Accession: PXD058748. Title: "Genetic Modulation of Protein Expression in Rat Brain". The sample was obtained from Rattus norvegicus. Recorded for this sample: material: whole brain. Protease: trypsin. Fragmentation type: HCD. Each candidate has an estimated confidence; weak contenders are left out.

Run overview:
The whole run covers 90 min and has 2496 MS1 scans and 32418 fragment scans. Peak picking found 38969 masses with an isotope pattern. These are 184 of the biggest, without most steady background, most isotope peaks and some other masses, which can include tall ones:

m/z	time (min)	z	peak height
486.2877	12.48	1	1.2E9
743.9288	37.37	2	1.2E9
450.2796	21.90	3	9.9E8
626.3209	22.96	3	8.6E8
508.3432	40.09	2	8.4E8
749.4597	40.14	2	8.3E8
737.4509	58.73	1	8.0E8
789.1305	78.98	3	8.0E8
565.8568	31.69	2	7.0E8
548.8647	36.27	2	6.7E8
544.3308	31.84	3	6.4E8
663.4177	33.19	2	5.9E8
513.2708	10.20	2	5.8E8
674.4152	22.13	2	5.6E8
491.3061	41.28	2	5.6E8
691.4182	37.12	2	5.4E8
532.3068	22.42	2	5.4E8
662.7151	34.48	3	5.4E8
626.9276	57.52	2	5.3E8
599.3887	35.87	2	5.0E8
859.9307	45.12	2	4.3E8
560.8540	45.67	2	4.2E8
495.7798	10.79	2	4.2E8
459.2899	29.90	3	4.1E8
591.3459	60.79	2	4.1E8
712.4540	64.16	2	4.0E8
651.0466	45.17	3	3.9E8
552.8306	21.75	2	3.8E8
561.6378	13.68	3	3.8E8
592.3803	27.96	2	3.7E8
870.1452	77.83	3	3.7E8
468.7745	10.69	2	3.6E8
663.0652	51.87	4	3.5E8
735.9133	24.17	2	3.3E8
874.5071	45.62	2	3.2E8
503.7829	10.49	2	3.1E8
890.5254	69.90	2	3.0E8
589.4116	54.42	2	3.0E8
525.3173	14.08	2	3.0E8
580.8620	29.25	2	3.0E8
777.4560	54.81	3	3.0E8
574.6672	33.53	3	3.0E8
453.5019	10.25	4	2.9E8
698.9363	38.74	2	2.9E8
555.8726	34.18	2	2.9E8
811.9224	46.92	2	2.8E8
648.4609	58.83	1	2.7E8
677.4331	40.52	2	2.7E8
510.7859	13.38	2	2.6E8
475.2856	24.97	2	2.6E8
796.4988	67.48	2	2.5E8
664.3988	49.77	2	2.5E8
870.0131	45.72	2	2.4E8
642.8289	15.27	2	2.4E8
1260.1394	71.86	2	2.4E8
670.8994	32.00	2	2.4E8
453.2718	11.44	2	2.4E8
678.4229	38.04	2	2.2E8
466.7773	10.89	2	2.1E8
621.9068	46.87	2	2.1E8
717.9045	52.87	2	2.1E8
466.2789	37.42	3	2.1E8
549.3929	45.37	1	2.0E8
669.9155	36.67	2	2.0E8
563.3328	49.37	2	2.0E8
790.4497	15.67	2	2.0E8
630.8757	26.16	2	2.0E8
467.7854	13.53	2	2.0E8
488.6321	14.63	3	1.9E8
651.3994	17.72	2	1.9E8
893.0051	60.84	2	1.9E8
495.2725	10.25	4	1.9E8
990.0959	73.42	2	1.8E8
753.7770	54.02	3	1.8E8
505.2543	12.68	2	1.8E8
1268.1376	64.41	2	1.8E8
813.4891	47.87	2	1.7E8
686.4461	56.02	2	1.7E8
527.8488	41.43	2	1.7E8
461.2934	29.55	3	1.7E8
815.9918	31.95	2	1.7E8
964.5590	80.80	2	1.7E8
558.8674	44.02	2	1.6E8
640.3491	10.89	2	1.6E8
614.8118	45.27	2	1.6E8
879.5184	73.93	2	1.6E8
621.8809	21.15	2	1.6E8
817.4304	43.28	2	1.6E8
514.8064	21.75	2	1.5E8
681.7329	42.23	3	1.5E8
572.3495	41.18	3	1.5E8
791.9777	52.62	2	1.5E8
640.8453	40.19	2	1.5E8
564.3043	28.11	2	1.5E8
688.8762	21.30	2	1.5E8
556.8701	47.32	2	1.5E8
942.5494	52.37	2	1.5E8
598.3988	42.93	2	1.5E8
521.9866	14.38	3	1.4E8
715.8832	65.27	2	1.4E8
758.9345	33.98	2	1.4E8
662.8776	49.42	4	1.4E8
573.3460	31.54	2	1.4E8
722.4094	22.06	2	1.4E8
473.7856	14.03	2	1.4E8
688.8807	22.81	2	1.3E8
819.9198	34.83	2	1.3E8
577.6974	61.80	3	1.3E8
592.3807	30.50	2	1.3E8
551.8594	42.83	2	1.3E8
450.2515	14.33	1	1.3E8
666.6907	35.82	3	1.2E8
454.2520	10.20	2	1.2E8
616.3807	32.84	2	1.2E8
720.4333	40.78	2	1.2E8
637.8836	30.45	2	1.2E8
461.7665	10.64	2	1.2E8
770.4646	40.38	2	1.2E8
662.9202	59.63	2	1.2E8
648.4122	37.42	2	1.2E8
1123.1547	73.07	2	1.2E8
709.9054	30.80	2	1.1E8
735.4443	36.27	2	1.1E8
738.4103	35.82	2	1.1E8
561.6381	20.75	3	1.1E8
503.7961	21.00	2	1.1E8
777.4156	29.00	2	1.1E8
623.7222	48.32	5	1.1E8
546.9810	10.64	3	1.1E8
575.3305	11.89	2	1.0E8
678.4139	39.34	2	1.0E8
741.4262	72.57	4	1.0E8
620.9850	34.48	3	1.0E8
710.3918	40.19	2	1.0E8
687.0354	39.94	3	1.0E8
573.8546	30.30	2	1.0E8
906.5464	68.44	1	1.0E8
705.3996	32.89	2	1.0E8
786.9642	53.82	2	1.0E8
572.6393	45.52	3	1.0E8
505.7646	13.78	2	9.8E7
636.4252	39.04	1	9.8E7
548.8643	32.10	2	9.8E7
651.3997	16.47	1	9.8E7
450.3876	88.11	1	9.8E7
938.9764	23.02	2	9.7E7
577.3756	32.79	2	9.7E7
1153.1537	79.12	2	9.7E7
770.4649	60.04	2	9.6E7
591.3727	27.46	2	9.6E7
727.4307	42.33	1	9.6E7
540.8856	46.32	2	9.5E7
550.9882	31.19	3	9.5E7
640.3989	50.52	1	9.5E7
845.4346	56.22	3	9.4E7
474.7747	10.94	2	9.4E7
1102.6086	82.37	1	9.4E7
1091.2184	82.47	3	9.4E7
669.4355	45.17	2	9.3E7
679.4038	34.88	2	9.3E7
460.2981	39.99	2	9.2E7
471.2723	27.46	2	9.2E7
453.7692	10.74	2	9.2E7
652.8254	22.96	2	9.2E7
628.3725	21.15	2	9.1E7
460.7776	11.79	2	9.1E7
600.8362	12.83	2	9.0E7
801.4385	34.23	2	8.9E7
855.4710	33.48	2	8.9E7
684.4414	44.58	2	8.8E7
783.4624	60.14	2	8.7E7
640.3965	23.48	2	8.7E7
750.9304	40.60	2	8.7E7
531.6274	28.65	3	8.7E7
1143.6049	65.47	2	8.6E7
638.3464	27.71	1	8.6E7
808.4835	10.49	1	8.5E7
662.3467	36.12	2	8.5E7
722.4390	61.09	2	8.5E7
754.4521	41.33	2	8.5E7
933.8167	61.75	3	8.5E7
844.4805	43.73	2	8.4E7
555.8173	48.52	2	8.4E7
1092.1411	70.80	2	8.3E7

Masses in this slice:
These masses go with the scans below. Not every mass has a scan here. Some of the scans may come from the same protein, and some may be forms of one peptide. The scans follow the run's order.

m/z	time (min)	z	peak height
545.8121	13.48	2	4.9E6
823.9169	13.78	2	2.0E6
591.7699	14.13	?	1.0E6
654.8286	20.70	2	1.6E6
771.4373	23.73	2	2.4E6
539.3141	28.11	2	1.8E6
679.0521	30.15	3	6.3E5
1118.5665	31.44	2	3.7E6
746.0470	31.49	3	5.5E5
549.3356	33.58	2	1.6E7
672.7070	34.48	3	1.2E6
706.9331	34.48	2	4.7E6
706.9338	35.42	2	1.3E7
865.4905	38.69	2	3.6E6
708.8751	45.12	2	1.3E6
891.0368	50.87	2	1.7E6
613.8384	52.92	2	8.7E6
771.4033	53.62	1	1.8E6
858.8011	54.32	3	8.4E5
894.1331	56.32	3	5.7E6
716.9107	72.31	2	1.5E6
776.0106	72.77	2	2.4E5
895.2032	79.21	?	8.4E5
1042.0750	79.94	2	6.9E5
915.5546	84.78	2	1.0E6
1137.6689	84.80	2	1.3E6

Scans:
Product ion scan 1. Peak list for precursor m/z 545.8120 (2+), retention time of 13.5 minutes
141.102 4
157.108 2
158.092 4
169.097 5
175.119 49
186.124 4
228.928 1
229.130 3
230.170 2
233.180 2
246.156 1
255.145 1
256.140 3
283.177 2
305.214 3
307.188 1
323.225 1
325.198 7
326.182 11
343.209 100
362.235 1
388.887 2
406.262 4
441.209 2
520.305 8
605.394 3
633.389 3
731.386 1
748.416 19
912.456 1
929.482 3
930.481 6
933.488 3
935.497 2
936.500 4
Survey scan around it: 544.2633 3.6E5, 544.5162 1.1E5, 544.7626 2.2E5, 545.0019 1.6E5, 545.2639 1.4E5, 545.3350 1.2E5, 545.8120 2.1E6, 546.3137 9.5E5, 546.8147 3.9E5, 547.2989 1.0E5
Sequence: (+304.21)-TNIDPAR
Confidence in the match: 0.95
Protein: Centrosomal protein of 76 kDa (Cep76, A6IXV7)
Ion assignments: y1+ +R 175.119; y2+ +A 246.156; y3+ +P 343.209; b1+ +(+304.21)-T 406.262; b2+ +N 520.305; b3+ +I 633.389; b4+ +D 748.416; y1-H2O+ 157.108; y1-NH3+ 158.092; y2-NH3+ 229.130; y3-H2O+ 325.198; y3-NH3+ 326.182; y4-NH3+ 441.209; b4-NH3+ 731.386; a3+ 605.394; int. PA-CO 141.102; int. PA 169.097; intact tag 305.214

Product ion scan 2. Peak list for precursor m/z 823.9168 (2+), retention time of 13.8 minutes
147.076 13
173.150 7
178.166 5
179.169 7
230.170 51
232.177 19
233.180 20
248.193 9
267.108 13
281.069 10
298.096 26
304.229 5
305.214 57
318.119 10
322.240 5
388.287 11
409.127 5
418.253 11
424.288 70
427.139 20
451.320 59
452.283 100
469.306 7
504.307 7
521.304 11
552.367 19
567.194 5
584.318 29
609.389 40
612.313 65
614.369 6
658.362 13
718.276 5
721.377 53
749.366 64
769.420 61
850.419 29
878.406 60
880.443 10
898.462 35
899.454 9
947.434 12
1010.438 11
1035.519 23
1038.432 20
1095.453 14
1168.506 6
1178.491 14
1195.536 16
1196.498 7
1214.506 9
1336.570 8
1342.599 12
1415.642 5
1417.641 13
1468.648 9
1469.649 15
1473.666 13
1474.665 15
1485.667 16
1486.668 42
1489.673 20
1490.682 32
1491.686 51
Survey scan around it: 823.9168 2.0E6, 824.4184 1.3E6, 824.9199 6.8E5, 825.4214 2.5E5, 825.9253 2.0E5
Sequence: (+304.21)-FC(+57.02)HEC(+57.02)GTK(+304.21)
Confidence in the match: 0.99
Protein: Zinc finger C2HC domain-containing protein 1A (Zc2hc1a, A0A8I6AU51)
Ion assignments: y1+ +K(+304.21) 451.320; y2+ +T 552.367; y3+ +G 609.389; y4+ +C(+57.02) 769.420; y5+ +E 898.462; y6+ +H 1035.519; b1+ +(+304.21)-F 452.283; b2+ +C(+57.02) 612.313; b3+ +H 749.366; b4+ +E 878.406; b5+ +C(+57.02) 1038.432; b6+ +G 1095.453; y5-H2O+ 880.443; b7-H2O+ 1178.491; a1+ 424.288; a2+ 584.318; a3+ 721.377; a4+ 850.419; int. HE 267.108; int. C(+57.02)H 298.096; int. C(+57.02)HE-H2O 409.127; int. C(+57.02)HE 427.139; intact tag 305.214

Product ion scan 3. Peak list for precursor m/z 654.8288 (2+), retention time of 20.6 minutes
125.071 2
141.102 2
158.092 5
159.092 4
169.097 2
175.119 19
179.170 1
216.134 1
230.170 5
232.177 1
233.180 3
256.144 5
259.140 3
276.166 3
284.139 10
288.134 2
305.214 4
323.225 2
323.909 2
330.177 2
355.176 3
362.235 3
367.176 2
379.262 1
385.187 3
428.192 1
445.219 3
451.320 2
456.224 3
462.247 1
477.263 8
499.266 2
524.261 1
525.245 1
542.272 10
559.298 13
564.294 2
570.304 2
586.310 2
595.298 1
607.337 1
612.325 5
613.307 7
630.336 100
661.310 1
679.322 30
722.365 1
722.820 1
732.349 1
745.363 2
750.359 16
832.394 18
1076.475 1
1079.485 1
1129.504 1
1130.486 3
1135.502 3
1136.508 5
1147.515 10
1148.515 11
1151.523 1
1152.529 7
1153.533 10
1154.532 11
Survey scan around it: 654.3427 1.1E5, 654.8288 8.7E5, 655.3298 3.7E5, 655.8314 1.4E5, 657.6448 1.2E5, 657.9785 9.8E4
Sequence: (+304.21)-GDSDAPWTR
Confidence in the match: 0.99
Protein: Huntingtin-associated protein 1 (Hap1, P54256)
Ion assignments: y1+ +R 175.119; y2+ +T 276.166; y3+ +W 462.247; y4+ +P 559.298; y5+ +A 630.336; y6+ +D 745.363; y7+ +S 832.394; b1+ +(+304.21)-G 362.235; b2+ +D 477.263; b3+ +S 564.294; b4+ +D 679.322; b5+ +A 750.359; y1-NH3+ 158.092; y2-NH3+ 259.140; y3-NH3+ 445.219; y4-NH3+ 542.272; y5-H2O+ 612.325; y5-NH3+ 613.307; b4-H2O+ 661.310; b5-H2O+ 732.349; a5+ 722.365; int. AP-CO 141.102; int. AP 169.097; int. PW-CO 256.144; int. PW 284.139; int. WT 288.134; int. APW 355.176; int. PWT-H2O 367.176; int. PWT 385.187; int. APWT 456.224; immonium W 159.092; intact tag 305.214

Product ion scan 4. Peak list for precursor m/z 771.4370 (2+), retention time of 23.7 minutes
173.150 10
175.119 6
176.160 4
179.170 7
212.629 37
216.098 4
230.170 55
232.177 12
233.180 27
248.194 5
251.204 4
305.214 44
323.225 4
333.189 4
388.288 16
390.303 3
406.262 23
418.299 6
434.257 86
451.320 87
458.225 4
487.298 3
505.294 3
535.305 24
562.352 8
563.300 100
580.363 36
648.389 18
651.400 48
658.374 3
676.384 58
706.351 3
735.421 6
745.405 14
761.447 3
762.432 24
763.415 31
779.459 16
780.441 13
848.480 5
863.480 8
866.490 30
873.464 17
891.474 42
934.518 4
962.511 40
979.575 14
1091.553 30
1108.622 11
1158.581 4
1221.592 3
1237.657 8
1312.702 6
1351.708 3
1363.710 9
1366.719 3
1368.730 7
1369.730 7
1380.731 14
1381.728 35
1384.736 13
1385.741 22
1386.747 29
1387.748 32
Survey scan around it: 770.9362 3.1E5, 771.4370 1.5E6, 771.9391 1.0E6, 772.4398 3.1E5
Sequence: (+304.21)-EELSQAEK(+304.21)
Confidence in the match: 0.99
Protein: Disabled homolog 2-interacting protein (Dab2ip, Q6P730)
Ion assignments: y1+ +K(+304.21) 451.320; y2+ +E 580.363; y3+ +A 651.400; y4+ +Q 779.459; y5+ +S 866.490; y6+ +L 979.575; y7+ +E 1108.622; b1+ +(+304.21)-E 434.257; b2+ +E 563.300; b3+ +L 676.384; b4+ +S 763.415; b5+ +Q 891.474; b6+ +A 962.511; b7+ +E 1091.553; y2-H2O+ 562.352; y4-H2O+ 761.447; y5-H2O+ 848.480; b3-H2O+ 658.374; b4-H2O+ 745.405; b5-H2O+ 873.464; a1+ 406.262; a2+ 535.305; a3+ 648.389; a4+ 735.421; a5+ 863.480; a6+ 934.518; p-H2O++ 762.432; int. SQ 216.098; int. ELSQ 458.225; intact tag 305.214

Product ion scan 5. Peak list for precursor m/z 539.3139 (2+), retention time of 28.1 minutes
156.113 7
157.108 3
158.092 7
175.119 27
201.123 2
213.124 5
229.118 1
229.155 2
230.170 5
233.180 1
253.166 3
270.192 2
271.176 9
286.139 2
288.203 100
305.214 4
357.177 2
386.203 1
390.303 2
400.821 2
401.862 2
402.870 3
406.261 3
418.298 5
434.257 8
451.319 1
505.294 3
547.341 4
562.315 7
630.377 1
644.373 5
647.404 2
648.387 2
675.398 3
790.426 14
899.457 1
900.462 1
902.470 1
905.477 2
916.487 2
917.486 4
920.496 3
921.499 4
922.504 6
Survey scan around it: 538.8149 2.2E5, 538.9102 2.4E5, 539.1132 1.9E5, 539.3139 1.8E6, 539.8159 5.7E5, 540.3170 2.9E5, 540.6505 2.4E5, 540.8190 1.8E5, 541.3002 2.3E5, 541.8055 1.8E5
Sequence: (+304.21)-EAGLDLR
Confidence in the match: 0.98
Protein: Phosphatidylinositol 4,5-bisphosphate 3-kinase catalytic subunit beta isoform (Pik3cb, Q9Z1L0)
Ion assignments: y1+ +R 175.119; y2+ +L 288.203; y6+ 644.373; b1+ +(+304.21)-E 434.257; b2+ +A 505.294; b3+ +G 562.315; b4+ +L 675.398; b5+ +D 790.426; y1-H2O+ 157.108; y1-NH3+ 158.092; y2-H2O+ 270.192; y2-NH3+ 271.176; y3-NH3+ 386.203; a1+ 406.261; a4+ 647.404; int. LD-CO 201.123; int. LD 229.118; int. GLD 286.139; int. AGLD 357.177; intact tag 305.214

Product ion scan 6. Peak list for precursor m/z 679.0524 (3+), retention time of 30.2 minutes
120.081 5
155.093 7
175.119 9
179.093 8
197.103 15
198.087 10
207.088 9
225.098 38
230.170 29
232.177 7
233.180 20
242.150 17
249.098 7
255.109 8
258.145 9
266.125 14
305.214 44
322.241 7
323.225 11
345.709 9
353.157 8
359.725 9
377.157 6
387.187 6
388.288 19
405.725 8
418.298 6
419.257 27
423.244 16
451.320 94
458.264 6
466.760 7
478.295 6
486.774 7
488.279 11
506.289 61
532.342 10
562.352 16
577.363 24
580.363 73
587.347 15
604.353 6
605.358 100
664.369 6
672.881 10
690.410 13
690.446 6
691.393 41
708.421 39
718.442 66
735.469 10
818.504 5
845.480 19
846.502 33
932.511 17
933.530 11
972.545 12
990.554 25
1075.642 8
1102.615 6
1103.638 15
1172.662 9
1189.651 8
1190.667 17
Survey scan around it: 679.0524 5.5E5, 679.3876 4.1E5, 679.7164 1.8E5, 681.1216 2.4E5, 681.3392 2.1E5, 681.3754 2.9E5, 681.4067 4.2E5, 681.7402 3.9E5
Sequence: (+304.21)-NSVLQSGLSHQEK(+304.21)
Confidence in the match: 0.99
Protein: AMP deaminase 3 (Ampd3, O09178)
Ion assignments: y1+ +K(+304.21) 451.320; y2+ +E 580.363; y3+ +Q 708.421; y4+ +H 845.480; y4++ 423.244; y5+ +S 932.511; y5++ 466.760; y7+ +GL 1102.615; y8+ +S 1189.651; b1+ +(+304.21)-N 419.257; b2+ +S 506.289; b3+ +V 605.358; b4+ +L 718.442; b5+ +Q 846.502; b6+ +S 933.530; b7+ +G 990.554; b8+ +L 1103.638; b9+ +S 1190.667; b10++ +H 664.369; y2-H2O+ 562.352; y3-H2O+ 690.410; y3-NH3+ 691.393; y3-H2O++ 345.709; b2-H2O+ 488.279; b3-H2O+ 587.347; b7-H2O+ 972.545; b9-H2O+ 1172.662; a2+ 478.295; a3+ 577.363; a4+ 690.446; a5+ 818.504; a8+ 1075.642; int. SH-CO 197.103; int. SH-H2O 207.088; int. SH 225.098; int. LQ 242.150; int. SGL 258.145; int. HQ 266.125; int. SHQ 353.157; intact tag 305.214

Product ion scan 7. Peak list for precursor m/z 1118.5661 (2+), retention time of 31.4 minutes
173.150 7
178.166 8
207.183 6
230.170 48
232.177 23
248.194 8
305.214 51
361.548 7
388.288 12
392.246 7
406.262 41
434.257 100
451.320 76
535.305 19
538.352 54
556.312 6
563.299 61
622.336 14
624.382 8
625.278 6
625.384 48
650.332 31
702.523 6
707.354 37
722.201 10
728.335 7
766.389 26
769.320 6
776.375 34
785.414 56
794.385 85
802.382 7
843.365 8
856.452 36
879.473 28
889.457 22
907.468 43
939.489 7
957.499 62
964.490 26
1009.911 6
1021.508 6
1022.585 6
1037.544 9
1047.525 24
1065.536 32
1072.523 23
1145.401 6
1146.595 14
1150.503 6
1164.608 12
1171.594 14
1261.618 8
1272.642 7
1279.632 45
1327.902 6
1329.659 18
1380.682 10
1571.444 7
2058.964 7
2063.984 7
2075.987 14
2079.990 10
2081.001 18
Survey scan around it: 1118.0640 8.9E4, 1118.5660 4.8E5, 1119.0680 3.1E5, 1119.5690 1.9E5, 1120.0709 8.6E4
Sequence: (+304.21)-EESGSLGTVDTAC(+57.02)SSK(+304.21)
Confidence in the match: 0.99
Protein: G protein-regulated inducer of neurite outgrowth 1 (Gprin1, A0A8I6AJM0)
Ion assignments: y1+ +K(+304.21) 451.320; y2+ +S 538.352; y3+ +S 625.384; y4+ +C(+57.02) 785.414; y5+ +A 856.452; y6+ +T 957.499; y7+ +D 1072.523; y8+ +V 1171.594; y9+ +T 1272.642; y10+ +G 1329.659; b1+ +(+304.21)-E 434.257; b2+ +E 563.299; b3+ +S 650.332; b4+ +G 707.354; b5+ +S 794.385; b6+ +L 907.468; b7+ +G 964.490; b8+ +T 1065.536; b9+ +V 1164.608; b10+ +D 1279.632; b11+ +T 1380.682; y6-H2O+ 939.489; b5-H2O+ 776.375; b6-H2O+ 889.457; b8-H2O+ 1047.525; b9-H2O+ 1146.595; b10-H2O+ 1261.618; a1+ 406.262; a2+ 535.305; a3+ 622.336; a5+ 766.389; a6+ 879.473; a8+ 1037.544; intact tag 305.214

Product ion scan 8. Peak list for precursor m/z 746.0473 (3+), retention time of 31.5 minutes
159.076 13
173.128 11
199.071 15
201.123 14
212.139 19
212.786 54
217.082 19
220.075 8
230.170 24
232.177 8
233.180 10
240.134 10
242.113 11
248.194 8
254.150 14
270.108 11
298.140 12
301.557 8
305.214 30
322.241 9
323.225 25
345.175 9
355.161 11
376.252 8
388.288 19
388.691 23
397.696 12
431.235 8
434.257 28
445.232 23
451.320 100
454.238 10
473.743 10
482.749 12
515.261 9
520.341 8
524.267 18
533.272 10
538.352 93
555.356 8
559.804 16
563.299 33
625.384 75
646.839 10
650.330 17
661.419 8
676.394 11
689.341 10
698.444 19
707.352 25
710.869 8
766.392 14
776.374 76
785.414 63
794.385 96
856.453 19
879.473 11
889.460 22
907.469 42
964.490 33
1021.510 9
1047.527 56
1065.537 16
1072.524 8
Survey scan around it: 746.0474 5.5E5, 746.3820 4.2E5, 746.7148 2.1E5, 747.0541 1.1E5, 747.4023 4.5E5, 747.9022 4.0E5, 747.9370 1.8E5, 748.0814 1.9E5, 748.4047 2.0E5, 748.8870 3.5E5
The same neutral mass as scan 7, in a different charge state and at about the same time. Recurring here: scan 7's b7+, b8+, y1+, y2+, y3+, y4+, y5+ and y7+.
Sequence: (+304.21)-EESGSLGTVDTAC(+57.02)SSK(+304.21)
Confidence in the match: 0.99
Protein: G protein-regulated inducer of neurite outgrowth 1 (Gprin1, A0A8I6AJM0)
Ion assignments: y1+ +K(+304.21) 451.320; y2+ +S 538.352; y3+ +S 625.384; y4+ +C(+57.02) 785.414; y5+ +A 856.453; y7+ +DT 1072.524; b1+ +(+304.21)-E 434.257; b2+ +E 563.299; b3+ +S 650.330; b4+ +G 707.352; b5+ +S 794.385; b6+ +L 907.469; b7+ +G 964.490; b8+ +T 1065.537; y2-H2O+ 520.341; b4-H2O+ 689.341; b5-H2O+ 776.374; b6-H2O+ 889.460; b8-H2O+ 1047.527; a5+ 766.392; a6+ 879.473; int. GT 159.076; int. SL-CO 173.128; int. ES-H2O 199.071; int. SL 201.123; int. ES 217.082; int. SGSL 345.175; intact tag 305.214

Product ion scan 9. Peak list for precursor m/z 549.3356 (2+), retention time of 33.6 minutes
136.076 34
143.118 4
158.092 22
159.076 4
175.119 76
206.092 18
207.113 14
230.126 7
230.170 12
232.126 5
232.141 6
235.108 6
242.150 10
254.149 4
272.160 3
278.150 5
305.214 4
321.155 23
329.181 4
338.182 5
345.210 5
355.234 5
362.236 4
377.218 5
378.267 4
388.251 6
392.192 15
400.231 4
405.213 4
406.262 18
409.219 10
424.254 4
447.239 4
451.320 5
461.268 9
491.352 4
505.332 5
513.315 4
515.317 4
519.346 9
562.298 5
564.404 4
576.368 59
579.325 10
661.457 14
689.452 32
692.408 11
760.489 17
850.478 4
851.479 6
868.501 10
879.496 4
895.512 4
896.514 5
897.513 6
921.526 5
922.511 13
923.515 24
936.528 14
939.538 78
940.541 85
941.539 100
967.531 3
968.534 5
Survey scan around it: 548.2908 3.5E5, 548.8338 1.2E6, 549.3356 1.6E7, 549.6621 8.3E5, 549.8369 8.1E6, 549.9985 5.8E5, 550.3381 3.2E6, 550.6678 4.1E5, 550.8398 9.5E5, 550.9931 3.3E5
Sequence: (+304.21)-TIGIAYR
Confidence in the match: 0.98
Protein: Plasma membrane calcium-transporting ATPase 4 (Atp2b4, Q64542)
Ion assignments: y1+ +R 175.119; y2+ +Y 338.182; y3+ +A 409.219; y5+ +GI 579.325; y6+ +I 692.408; b1+ +(+304.21)-T 406.262; b2+ +I 519.346; b3+ +G 576.368; b4+ +I 689.452; b5+ +A 760.489; y1-NH3+ 158.092; y2-NH3+ 321.155; y3-NH3+ 392.192; y5-NH3+ 562.298; a1+ 378.267; a2+ 491.352; a4+ 661.457; int. GIA 242.150; int. IGIA 355.234; int. GIAY 405.213; immonium Y 136.076; intact tag 305.214

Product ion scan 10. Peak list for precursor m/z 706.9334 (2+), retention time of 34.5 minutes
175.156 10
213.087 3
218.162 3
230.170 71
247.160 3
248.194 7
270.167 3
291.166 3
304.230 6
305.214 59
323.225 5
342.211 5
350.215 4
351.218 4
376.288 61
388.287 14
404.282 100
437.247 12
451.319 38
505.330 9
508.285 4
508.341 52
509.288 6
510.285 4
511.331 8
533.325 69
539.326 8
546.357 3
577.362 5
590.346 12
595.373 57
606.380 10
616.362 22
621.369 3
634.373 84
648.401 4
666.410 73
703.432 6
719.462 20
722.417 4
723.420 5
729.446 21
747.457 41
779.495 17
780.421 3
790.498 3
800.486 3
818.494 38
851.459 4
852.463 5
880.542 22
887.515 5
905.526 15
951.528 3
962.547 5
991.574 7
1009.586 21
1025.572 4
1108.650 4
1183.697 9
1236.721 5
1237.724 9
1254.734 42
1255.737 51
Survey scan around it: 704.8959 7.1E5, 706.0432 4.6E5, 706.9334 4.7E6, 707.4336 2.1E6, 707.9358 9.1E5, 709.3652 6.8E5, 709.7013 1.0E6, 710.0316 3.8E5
Sequence: (+304.21)-VETIASGK(+304.21)
Confidence in the match: 0.99
Protein: G protein-regulated inducer of neurite outgrowth 1 (Gprin1, A0A8I6AJM0)
Ion assignments: y1+ +K(+304.21) 451.319; y2+ +G 508.341; y3+ +S 595.373; y4+ +A 666.410; y5+ +I 779.495; y6+ +T 880.542; y7+ +E 1009.586; b1+ +(+304.21)-V 404.282; b2+ +E 533.325; b3+ +T 634.373; b4+ +I 747.457; b5+ +A 818.494; b6+ +S 905.526; b7+ +G 962.547; y3-H2O+ 577.362; y4-H2O+ 648.401; y7-H2O+ 991.574; b3-H2O+ 616.362; b4-H2O+ 729.446; b5-H2O+ 800.486; b6-H2O+ 887.515; a1+ 376.288; a2+ 505.330; a3+ 606.380; a4+ 719.462; a5+ 790.498; intact tag 305.214

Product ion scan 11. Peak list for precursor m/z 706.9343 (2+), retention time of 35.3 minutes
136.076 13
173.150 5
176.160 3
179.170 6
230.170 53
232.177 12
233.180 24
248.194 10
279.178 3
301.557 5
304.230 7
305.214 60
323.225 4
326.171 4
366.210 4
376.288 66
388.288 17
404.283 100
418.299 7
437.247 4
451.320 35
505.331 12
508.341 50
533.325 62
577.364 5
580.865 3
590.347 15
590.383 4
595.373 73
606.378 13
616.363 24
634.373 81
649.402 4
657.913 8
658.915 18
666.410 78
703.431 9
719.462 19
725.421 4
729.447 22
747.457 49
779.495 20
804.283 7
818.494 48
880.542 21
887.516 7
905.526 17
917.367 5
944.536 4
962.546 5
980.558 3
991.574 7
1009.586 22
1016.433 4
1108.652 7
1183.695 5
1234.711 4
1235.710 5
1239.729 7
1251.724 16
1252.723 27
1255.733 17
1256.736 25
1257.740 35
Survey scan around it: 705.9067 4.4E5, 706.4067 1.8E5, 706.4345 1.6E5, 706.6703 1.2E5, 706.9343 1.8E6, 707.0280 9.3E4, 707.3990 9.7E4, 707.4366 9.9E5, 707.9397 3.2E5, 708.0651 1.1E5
The same precursor as scan 10. Shared peaks include that scan's b7+, y1+, y2+, y3+, y4+, y5+, y6+ and y7+.
Sequence: (+304.21)-VETIASGK(+304.21)
Confidence in the match: 0.99
Protein: G protein-regulated inducer of neurite outgrowth 1 (Gprin1, A0A8I6AJM0)
Ion assignments: y1+ +K(+304.21) 451.320; y2+ +G 508.341; y3+ +S 595.373; y4+ +A 666.410; y5+ +I 779.495; y6+ +T 880.542; y7+ +E 1009.586; b1+ +(+304.21)-V 404.283; b2+ +E 533.325; b3+ +T 634.373; b4+ +I 747.457; b5+ +A 818.494; b6+ +S 905.526; b7+ +G 962.546; y3-H2O+ 577.364; y7-H2O+ 991.574; b3-H2O+ 616.363; b4-H2O+ 729.447; b6-H2O+ 887.516; b7-H2O+ 944.536; a1+ 376.288; a2+ 505.331; a3+ 606.378; a4+ 719.462; intact tag 305.214

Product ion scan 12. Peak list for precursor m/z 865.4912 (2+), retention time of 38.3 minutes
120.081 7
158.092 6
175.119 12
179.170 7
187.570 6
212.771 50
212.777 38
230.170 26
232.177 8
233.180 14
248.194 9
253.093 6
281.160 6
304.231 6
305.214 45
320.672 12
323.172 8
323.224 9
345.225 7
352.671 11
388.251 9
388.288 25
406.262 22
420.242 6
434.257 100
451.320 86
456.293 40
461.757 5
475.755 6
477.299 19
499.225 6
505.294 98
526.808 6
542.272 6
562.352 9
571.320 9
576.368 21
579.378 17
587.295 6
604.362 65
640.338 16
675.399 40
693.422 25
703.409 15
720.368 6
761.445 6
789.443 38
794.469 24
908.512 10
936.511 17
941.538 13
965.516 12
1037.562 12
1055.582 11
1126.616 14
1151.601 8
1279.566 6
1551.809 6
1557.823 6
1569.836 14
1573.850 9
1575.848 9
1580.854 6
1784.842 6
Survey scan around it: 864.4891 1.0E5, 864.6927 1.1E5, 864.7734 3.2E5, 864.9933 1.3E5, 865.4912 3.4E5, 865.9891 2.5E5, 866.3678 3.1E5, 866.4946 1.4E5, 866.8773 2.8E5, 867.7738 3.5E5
Sequence: (+304.21)-EAVANFTNQK(+304.21)
Confidence in the match: 0.99
Protein: non-specific serine/threonine protein kinase (Bmp2k, A0A8I6GK59)
Ion assignments: y1+ +K(+304.21) 451.320; y2+ +Q 579.378; y3+ +N 693.422; y4+ +T 794.469; y5+ +F 941.538; y6+ +N 1055.582; y7+ +A 1126.616; b1+ +(+304.21)-E 434.257; b2+ +A 505.294; b3+ +V 604.362; b4+ +A 675.399; b5+ +N 789.443; b6+ +F 936.511; b7+ +T 1037.562; b8+ +N 1151.601; y2-NH3+ 562.352; a1+ 406.262; a2+ 477.299; a3+ 576.368; a5+ 761.445; a6+ 908.512; immonium F 120.081; intact tag 305.214

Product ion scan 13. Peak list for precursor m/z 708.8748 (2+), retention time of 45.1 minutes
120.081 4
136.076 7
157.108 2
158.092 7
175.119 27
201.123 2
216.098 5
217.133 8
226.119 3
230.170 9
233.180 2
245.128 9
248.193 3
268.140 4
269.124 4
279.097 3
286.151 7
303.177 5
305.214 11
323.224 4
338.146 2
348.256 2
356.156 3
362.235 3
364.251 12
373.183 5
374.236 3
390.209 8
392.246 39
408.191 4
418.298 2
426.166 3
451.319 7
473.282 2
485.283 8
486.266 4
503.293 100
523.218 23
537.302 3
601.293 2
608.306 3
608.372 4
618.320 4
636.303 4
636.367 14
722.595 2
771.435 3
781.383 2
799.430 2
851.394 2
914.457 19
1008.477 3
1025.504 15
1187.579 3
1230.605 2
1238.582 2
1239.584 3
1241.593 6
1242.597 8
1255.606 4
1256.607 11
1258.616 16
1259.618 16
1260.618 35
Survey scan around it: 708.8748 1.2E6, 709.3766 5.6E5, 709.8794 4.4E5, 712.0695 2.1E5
Sequence: (+304.21)-SPFYDLSQR
Confidence in the match: 0.99
Protein: G protein-activated inward rectifier potassium channel 1 (Kcnj3, P63251)
Ion assignments: y1+ +R 175.119; y2+ +Q 303.177; y3+ +S 390.209; y4+ +L 503.293; y5+ +D 618.320; y6+ +Y 781.383; y8+ +PF 1025.504; b1+ +(+304.21)-S 392.246; b3+ +PF 636.367; b4+ +Y 799.430; b5+ +D 914.457; y1-H2O+ 157.108; y1-NH3+ 158.092; y2-NH3+ 286.151; y3-NH3+ 373.183; y4-H2O+ 485.283; y4-NH3+ 486.266; y5-NH3+ 601.293; y8-NH3+ 1008.477; a1+ 364.251; a3+ 608.372; a4+ 771.435; int. LS 201.123; int. SQ 216.098; int. PF-CO 217.133; int. PF 245.128; int. YD 279.097; int. PFY 408.191; int. FYD 426.166; int. PFYD 523.218; int. PFYDL 636.303; immonium F 120.081; immonium Y 136.076; intact tag 305.214

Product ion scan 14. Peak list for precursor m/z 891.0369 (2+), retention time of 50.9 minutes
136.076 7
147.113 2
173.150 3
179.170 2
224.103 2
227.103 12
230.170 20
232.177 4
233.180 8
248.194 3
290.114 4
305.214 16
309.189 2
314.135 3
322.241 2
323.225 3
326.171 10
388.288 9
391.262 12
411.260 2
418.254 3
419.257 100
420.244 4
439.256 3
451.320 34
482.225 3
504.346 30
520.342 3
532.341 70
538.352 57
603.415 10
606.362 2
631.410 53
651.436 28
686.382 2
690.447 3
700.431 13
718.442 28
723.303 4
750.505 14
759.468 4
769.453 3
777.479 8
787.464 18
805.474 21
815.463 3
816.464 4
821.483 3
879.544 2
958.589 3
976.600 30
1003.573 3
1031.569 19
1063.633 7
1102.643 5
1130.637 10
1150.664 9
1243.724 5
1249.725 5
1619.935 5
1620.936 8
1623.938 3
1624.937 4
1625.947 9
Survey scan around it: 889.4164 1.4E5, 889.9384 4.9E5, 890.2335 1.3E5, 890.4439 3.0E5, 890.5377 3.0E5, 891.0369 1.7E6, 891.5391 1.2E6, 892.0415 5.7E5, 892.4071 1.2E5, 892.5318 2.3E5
Sequence: (+304.21)-NIVSSPEVISK(+304.21)
Confidence in the match: 0.99
Protein: Cullin-9 (Cul9, A0A0G2K652)
Ion assignments: y1+ +K(+304.21) 451.320; y2+ +S 538.352; y3+ +I 651.436; y4+ +V 750.505; y5+ +E 879.544; y6+ +P 976.600; y7+ +S 1063.633; y8+ +S 1150.664; y9+ +V 1249.725; b1+ +(+304.21)-N 419.257; b2+ +I 532.341; b3+ +V 631.410; b4+ +S 718.442; b5+ +S 805.474; b7+ +PE 1031.569; b8+ +V 1130.637; b9+ +I 1243.724; y2-H2O+ 520.342; y6-H2O+ 958.589; b4-H2O+ 700.431; b5-H2O+ 787.464; a1+ 391.262; a2+ 504.346; a3+ 603.415; a4+ 690.447; a5+ 777.479; a7+ 1003.573; a8+ 1102.643; int. PE 227.103; int. SPE 314.135; int. PEV 326.171; int. PEVI 439.256; intact tag 305.214

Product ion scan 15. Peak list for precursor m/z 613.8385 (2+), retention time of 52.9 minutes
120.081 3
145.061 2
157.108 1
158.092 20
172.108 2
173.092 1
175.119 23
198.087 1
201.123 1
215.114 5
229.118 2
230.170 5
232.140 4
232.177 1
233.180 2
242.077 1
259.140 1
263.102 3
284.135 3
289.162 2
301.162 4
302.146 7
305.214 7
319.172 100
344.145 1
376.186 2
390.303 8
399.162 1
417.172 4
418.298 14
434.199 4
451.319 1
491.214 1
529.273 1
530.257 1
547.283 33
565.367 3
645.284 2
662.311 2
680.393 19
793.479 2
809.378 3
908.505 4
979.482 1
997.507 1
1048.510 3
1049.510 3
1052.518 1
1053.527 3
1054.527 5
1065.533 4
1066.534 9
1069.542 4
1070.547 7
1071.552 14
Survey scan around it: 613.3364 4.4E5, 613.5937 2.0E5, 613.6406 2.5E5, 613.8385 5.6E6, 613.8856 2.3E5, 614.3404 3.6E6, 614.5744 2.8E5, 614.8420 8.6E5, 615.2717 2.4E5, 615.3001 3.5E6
Sequence: (+304.21)-LFDIDSGR
Confidence in the match: 0.99
Protein: Plasma membrane calcium-transporting ATPase 4 (Atp2b4, Q64542)
Ion assignments: y1+ +R 175.119; y2+ +G 232.140; y3+ +S 319.172; y4+ +D 434.199; y5+ +I 547.283; y6+ +D 662.311; y7+ +F 809.378; b1+ +(+304.21)-L 418.298; b2+ +F 565.367; b3+ +D 680.393; b4+ +I 793.479; b5+ +D 908.505; y1-H2O+ 157.108; y1-NH3+ 158.092; y2-NH3+ 215.114; y3-H2O+ 301.162; y3-NH3+ 302.146; y4-NH3+ 417.172; y5-H2O+ 529.273; y5-NH3+ 530.257; y6-NH3+ 645.284; a1+ 390.303; int. SG 145.061; int. DI-CO 201.123; int. DI 229.118; int. FD 263.102; int. DID 344.145; int. FDI 376.186; int. FDID 491.214; immonium F 120.081; intact tag 305.214

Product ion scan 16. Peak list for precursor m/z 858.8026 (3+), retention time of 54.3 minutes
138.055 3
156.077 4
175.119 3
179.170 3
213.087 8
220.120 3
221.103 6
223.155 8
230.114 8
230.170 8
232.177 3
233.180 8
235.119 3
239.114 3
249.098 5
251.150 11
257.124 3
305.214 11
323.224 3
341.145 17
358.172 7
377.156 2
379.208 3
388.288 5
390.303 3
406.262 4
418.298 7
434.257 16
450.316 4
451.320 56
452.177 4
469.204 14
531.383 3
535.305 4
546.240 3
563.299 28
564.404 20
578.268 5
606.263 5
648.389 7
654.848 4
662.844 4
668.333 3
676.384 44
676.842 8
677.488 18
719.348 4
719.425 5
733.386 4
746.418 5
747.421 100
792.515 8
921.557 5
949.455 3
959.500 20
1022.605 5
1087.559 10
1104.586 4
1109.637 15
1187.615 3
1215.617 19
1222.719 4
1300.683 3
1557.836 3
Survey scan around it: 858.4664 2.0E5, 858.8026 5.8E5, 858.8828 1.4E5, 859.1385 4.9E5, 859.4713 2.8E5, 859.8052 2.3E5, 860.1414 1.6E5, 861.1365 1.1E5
Sequence: (+304.21)-EELAPDQQHLSTEDLIK(+304.21)
Confidence in the match: 0.99
Protein: Centrosomal protein of 76 kDa (Cep76, A6IXV7)
Ion assignments: y1+ +K(+304.21) 451.320; y2+ +I 564.404; y3+ +L 677.488; y4+ +D 792.515; y5+ +E 921.557; y6+ +T 1022.605; y7+ +S 1109.637; y8+ +L 1222.719; b1+ +(+304.21)-E 434.257; b2+ +E 563.299; b3+ +L 676.384; b4+ +A 747.421; b6+ +PD 959.500; b7+ +Q 1087.559; b8+ +Q 1215.617; b9++ +H 676.842; b10++ +L 733.386; b14++ 949.455; b9-NH3++ 668.333; a1+ 406.262; a2+ 535.305; a3+ 648.389; a4+ 719.425; a8+ 1187.615; int. PD 213.087; int. HL-CO 223.155; int. HL 251.150; int. QQ 257.124; int. PDQ 341.145; int. QHL 379.208; int. PDQQ 469.204; int. PDQQH 606.263; int. PDQQHL 719.348; intact tag 305.214

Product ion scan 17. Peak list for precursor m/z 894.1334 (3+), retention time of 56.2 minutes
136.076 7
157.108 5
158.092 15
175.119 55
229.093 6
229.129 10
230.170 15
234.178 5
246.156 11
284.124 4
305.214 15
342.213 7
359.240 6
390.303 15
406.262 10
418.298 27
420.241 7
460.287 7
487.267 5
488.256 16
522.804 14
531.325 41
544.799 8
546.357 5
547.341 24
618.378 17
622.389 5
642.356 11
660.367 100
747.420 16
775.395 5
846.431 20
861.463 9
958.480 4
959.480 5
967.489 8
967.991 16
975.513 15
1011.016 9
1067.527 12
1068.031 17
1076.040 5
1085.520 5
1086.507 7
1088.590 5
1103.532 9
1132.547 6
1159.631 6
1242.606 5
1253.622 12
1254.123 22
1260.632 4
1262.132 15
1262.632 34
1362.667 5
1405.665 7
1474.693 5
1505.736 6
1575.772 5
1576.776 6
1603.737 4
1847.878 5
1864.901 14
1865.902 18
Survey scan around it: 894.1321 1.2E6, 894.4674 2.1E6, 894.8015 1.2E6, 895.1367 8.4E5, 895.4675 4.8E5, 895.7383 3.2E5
Sequence: (+304.21)-LEAENNLAVYRQEADEATLAR
Confidence in the match: 0.99
Protein: Glial fibrillary acidic protein (Gfap, P47819)
Ion assignments: y1+ +R 175.119; y2+ +A 246.156; y3+ +L 359.240; y4+ +T 460.287; y5+ +A 531.325; y6+ +E 660.367; y7+ +D 775.395; y8+ +A 846.431; y10+ +QE 1103.532; y17++ 967.489; y19++ +AE 1067.527; b1+ +(+304.21)-L 418.298; b2+ +E 547.341; b3+ +A 618.378; b4+ +E 747.420; b5+ +N 861.463; b6+ +N 975.513; b7+ +L 1088.590; b8+ +A 1159.631; b15++ 1011.016; y1-H2O+ 157.108; y1-NH3+ 158.092; y2-NH3+ 229.129; y3-NH3+ 342.213; y6-H2O+ 642.356; y10-H2O+ 1085.520; y10-NH3+ 1086.507; y11-NH3+ 1242.606; y12-NH3+ 1405.665; y14-NH3+ 1575.772; b6-NH3+ 958.480; a1+ 390.303; int. NN 229.093; immonium Y 136.076; intact tag 305.214; b6-NH3+ M+1 959.480; y17++ M+1 967.991; y19++ M+1 1068.031; y14-NH3+ M+1 1576.776

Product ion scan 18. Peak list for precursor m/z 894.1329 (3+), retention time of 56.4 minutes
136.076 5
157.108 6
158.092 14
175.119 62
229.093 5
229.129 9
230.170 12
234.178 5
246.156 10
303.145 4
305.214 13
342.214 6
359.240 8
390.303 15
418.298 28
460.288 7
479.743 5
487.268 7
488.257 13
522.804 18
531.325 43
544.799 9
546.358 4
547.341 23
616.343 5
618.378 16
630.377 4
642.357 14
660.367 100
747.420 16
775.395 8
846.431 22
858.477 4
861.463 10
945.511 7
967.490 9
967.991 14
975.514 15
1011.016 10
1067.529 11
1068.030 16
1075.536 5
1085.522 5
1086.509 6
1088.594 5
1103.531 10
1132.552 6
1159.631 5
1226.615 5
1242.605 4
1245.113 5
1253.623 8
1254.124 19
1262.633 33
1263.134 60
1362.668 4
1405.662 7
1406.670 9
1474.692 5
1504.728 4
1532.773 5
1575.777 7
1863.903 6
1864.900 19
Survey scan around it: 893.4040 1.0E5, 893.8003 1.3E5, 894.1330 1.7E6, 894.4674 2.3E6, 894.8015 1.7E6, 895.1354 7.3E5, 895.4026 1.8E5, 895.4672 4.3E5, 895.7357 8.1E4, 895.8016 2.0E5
The same precursor as scan 17 and at about the same time. Recurring here: scan 17's y4+, y5+, y6+, y7+, y8+, y10+, y17++ and y19++.
Sequence: (+304.21)-LEAENNLAVYRQEADEATLAR
Confidence in the match: 0.99
Protein: Glial fibrillary acidic protein (Gfap, P47819)
Ion assignments: y1+ +R 175.119; y2+ +A 246.156; y3+ +L 359.240; y4+ +T 460.288; y5+ +A 531.325; y6+ +E 660.367; y7+ +D 775.395; y8+ +A 846.431; y10+ +QE 1103.531; y17++ 967.490; y19++ +AE 1067.529; b1+ +(+304.21)-L 418.298; b2+ +E 547.341; b3+ +A 618.378; b4+ +E 747.420; b5+ +N 861.463; b6+ +N 975.514; b7+ +L 1088.594; b8+ +A 1159.631; b15++ 1011.016; b16++ +E 1075.536; y1-H2O+ 157.108; y1-NH3+ 158.092; y2-NH3+ 229.129; y3-NH3+ 342.214; y6-H2O+ 642.357; y10-H2O+ 1085.522; y10-NH3+ 1086.509; y11-NH3+ 1242.605; y12-NH3+ 1405.662; y13-NH3+ 1504.728; y14-NH3+ 1575.777; a1+ 390.303; int. NN 229.093; immonium Y 136.076; intact tag 305.214; y17++ M+1 967.991; y19++ M+1 1068.030; y12-NH3+ M+1 1406.670

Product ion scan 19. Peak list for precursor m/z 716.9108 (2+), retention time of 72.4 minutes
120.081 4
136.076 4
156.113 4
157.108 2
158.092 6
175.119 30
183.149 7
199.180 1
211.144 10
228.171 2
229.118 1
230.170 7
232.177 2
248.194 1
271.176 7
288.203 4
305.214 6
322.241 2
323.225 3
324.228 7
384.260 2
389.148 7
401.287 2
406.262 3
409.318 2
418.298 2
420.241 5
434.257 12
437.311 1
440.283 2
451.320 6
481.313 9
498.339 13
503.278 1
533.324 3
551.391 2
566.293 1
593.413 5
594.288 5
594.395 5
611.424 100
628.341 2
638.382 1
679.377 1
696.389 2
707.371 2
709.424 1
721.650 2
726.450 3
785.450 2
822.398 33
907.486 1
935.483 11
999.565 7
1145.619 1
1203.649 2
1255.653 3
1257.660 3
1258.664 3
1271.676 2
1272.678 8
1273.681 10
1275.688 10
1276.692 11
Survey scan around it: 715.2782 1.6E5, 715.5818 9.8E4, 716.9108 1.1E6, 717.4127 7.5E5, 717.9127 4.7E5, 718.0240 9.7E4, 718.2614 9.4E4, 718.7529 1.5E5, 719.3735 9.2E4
Sequence: (+304.21)-EC(+57.02)LDLPLLR
Confidence in the match: 0.99
Protein: Synaptotagmin-like protein 2 (Sytl2, A0A8I6AM63)
Ion assignments: y1+ +R 175.119; y2+ +L 288.203; y3+ +L 401.287; y4+ +P 498.339; y5+ +L 611.424; y6+ +D 726.450; y8+ +C(+57.02)L 999.565; b1+ +(+304.21)-E 434.257; b2+ +C(+57.02) 594.288; b3+ +L 707.371; b4+ +D 822.398; b5+ +L 935.483; b7+ +PL 1145.619; y1-H2O+ 157.108; y1-NH3+ 158.092; y2-NH3+ 271.176; y3-NH3+ 384.260; y4-NH3+ 481.313; y5-NH3+ 594.395; y6-NH3+ 709.424; a1+ 406.262; a2+ 566.293; a3+ 679.377; a5+ 907.486; int. LP-CO 183.149; int. LP 211.144; int. LD 229.118; int. LPL 324.228; int. C(+57.02)LD 389.148; int. LPLL 437.311; intact tag 305.214

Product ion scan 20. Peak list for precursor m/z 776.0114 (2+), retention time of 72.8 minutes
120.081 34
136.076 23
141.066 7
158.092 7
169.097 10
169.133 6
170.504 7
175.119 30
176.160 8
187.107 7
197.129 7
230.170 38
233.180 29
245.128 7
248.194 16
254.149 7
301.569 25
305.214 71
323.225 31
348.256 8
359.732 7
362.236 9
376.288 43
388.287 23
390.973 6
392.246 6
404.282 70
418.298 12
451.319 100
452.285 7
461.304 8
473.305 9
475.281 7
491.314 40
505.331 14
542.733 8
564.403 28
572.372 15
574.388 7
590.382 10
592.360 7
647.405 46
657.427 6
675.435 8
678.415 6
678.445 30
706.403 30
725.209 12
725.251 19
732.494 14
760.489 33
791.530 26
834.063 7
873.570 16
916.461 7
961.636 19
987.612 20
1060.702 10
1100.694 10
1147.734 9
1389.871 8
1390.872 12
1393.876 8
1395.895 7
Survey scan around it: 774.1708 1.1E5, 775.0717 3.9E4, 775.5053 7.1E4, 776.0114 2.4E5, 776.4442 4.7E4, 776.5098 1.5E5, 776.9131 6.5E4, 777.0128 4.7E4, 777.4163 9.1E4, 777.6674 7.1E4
Sequence: (+304.21)-VSVGILNIK(+304.21)
Confidence in the match: 0.99
Protein: Centrosomal protein of 76 kDa (Cep76, A6IXV7)
Ion assignments: y1+ +K(+304.21) 451.319; y2+ +I 564.403; y3+ +N 678.445; y4+ +L 791.530; y6+ +GI 961.636; y7+ +V 1060.702; y8+ +S 1147.734; b1+ +(+304.21)-V 404.282; b2+ +S 491.314; b3+ +V 590.382; b4+ +G 647.405; b5+ +I 760.489; b6+ +L 873.570; b7+ +N 987.612; b8+ +I 1100.694; b2-H2O+ 473.305; b3-H2O+ 572.372; a1+ 376.288; a5+ 732.494; int. SV-H2O 169.097; int. SV 187.107; intact tag 305.214

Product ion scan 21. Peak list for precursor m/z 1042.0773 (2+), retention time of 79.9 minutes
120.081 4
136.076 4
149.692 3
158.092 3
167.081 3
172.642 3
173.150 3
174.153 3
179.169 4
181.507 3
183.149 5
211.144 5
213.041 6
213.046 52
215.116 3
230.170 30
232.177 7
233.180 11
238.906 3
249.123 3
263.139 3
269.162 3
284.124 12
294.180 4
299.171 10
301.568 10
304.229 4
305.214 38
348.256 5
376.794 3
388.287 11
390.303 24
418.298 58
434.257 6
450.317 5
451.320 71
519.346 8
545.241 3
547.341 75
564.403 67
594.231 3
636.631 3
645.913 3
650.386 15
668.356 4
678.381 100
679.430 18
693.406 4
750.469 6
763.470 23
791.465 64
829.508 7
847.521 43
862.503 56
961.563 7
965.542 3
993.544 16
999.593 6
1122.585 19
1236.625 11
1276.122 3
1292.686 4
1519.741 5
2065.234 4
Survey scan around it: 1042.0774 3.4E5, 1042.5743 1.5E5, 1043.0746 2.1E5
Sequence: (+304.21)-LEMIAMENPADLK(+304.21)
Confidence in the match: 0.99
Protein: Ubiquitin-protein ligase E3A (Ube3a, A0ABK0L068)
Ion assignments: y1+ +K(+304.21) 451.320; y2+ +L 564.403; y3+ +D 679.430; y4+ +A 750.469; y5+ +P 847.521; y6+ +N 961.563; y9+ +AME 1292.686; b1+ +(+304.21)-L 418.298; b2+ +E 547.341; b3+ +M 678.381; b4+ +I 791.465; b5+ +A 862.503; b6+ +M 993.544; b7+ +E 1122.585; b8+ +N 1236.625; b11+ +PAD 1519.741; y5-H2O+ 829.508; a1+ 390.303; a2+ 519.346; a3+ 650.386; a4+ 763.470; a6+ 965.542; int. PAD 284.124; intact tag 305.214

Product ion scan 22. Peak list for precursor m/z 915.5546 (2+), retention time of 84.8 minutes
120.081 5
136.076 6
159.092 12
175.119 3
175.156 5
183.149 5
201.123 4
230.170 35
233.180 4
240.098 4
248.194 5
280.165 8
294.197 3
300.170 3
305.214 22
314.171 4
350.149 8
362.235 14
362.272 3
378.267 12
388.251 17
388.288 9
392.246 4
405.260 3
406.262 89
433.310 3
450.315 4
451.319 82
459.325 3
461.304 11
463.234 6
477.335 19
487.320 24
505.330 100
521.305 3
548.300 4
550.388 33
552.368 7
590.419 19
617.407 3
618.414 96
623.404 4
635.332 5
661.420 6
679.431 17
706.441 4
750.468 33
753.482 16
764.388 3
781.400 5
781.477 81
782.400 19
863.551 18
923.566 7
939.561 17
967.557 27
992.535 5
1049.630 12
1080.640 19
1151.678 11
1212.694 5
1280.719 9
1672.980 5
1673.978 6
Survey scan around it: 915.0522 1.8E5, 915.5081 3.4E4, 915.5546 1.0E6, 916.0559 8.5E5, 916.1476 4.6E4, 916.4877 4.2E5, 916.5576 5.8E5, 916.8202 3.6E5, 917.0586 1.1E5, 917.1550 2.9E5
Sequence: (+304.21)-TVIYWLAEVK(+304.21)
Confidence in the match: 0.99
Protein: Bis(5'-nucleosyl)-tetraphosphatase [asymmetrical] (Nudt2, Q6PEC0)
Ion assignments: y1+ +K(+304.21) 451.319; y2+ +V 550.388; y3+ +E 679.431; y4+ +A 750.468; y5+ +L 863.551; y6+ +W 1049.630; y7+ +Y 1212.694; b1+ +(+304.21)-T 406.262; b2+ +V 505.330; b3+ +I 618.414; b4+ +Y 781.477; b5+ +W 967.557; b6+ +L 1080.640; b7+ +A 1151.678; b8+ +E 1280.719; y1-H2O+ 433.310; y3-H2O+ 661.420; b2-H2O+ 487.320; a1+ 378.267; a2+ 477.335; a3+ 590.419; a4+ 753.482; a5+ 939.561; int. WL 300.170; int. LAE 314.171; int. YW 350.149; int. IYW 463.234; immonium Y 136.076; immonium W 159.092; intact tag 305.214

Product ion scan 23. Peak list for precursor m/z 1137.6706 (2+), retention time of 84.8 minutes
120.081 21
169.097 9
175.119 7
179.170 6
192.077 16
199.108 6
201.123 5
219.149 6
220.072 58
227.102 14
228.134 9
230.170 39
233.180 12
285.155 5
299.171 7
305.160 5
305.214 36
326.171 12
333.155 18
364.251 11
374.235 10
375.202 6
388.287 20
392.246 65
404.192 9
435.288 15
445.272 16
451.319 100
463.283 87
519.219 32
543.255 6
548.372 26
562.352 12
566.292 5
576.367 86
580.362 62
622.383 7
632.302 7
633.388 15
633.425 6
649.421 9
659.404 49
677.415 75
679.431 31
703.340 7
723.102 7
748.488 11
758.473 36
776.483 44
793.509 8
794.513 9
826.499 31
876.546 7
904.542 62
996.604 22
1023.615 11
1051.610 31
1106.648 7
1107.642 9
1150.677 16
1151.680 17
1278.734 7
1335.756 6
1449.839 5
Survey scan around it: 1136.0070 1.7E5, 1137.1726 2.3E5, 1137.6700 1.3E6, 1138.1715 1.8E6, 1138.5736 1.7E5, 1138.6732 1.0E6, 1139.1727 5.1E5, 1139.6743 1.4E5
Sequence: (+304.21)-SALTVQFVQGIFVEK(+304.21)
Confidence in the match: 0.99
Protein: Ras-related protein Rap-1A (Rap1a, P62836) (or a close relative)
Ion assignments: y1+ +K(+304.21) 451.319; y2+ +E 580.362; y3+ +V 679.431; y4+ +F 826.499; y6+ +GI 996.604; b1+ +(+304.21)-S 392.246; b2+ +A 463.283; b3+ +L 576.367; b4+ +T 677.415; b5+ +V 776.483; b6+ +Q 904.542; b7+ +F 1051.610; b8+ +V 1150.677; b9+ +Q 1278.734; b10+ +G 1335.756; y2-H2O+ 562.352; y7-H2O+ 1106.648; y7-NH3+ 1107.642; b2-H2O+ 445.272; b4-H2O+ 659.404; b5-H2O+ 758.473; a1+ 364.251; a2+ 435.288; a3+ 548.372; a4+ 649.421; a5+ 748.488; a6+ 876.546; a7+ 1023.615; int. TV 201.123; int. VQ 228.134; int. VQG 285.155; int. QGI 299.171; int. VQF 375.202; immonium F 120.081; intact tag 305.214; b8+ M+1 1151.680

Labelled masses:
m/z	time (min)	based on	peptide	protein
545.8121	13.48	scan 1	(+304.21)-TNIDPAR	Cep76
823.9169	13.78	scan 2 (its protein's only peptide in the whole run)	(+304.21)-FC(+57.02)HEC(+57.02)GTK(+304.21)	Zc2hc1a (rests on one peptide)
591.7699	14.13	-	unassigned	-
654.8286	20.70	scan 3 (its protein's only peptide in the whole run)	(+304.21)-GDSDAPWTR	Hap1 (rests on one peptide)
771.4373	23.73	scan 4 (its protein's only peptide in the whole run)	(+304.21)-EELSQAEK(+304.21)	Dab2ip (rests on one peptide)
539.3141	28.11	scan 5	(+304.21)-EAGLDLR	Pik3cb
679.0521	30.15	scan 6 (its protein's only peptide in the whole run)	(+304.21)-NSVLQSGLSHQEK(+304.21)	Ampd3 (rests on one peptide)
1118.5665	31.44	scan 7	(+304.21)-EESGSLGTVDTAC(+57.02)SSK(+304.21)	Gprin1
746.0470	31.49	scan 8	(+304.21)-EESGSLGTVDTAC(+57.02)SSK(+304.21)	Gprin1
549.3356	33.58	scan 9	(+304.21)-TIGIAYR	Atp2b4
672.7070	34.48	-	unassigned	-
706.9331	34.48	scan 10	(+304.21)-VETIASGK(+304.21)	Gprin1
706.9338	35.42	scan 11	(+304.21)-VETIASGK(+304.21)	Gprin1
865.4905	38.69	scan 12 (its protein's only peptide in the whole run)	(+304.21)-EAVANFTNQK(+304.21)	Bmp2k (rests on one peptide)
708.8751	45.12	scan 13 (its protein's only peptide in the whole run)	(+304.21)-SPFYDLSQR	Kcnj3 (rests on one peptide)
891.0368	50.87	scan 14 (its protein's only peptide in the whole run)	(+304.21)-NIVSSPEVISK(+304.21)	Cul9 (rests on one peptide)
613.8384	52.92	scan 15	(+304.21)-LFDIDSGR	Atp2b4
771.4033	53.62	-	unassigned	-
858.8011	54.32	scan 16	(+304.21)-EELAPDQQHLSTEDLIK(+304.21)	Cep76
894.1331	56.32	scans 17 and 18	(+304.21)-LEAENNLAVYRQEADEATLAR	Gfap
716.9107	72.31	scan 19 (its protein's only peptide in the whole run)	(+304.21)-EC(+57.02)LDLPLLR	Sytl2 (rests on one peptide)
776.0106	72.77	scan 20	(+304.21)-VSVGILNIK(+304.21)	Cep76
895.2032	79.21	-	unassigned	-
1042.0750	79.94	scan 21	(+304.21)-LEMIAMENPADLK(+304.21)	Ube3a
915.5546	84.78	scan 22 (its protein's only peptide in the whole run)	(+304.21)-TVIYWLAEVK(+304.21)	Nudt2 (rests on one peptide)
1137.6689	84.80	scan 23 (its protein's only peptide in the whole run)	(+304.21)-SALTVQFVQGIFVEK(+304.21)	Rap1a (or a close relative) (rests on one peptide)

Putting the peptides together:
- Scans 1, 16 and 20: 3 peptides of Centrosomal protein of 76 kDa (Cep76, A6IXV7). These scans cover residues 38-54, 99-105 and 241-249 of its 659 residues.
- Scans 7, 8, 10 and 11: 2 peptides of G protein-regulated inducer of neurite outgrowth 1 (Gprin1, A0A8I6AJM0). These scans cover residues 156-171 and 188-195 of its 914 residues.
- Scans 9 and 15: 2 peptides of Plasma membrane calcium-transporting ATPase 4 (Atp2b4, Q64542). These scans cover residues 637-643 and 941-948 of its 1203 residues.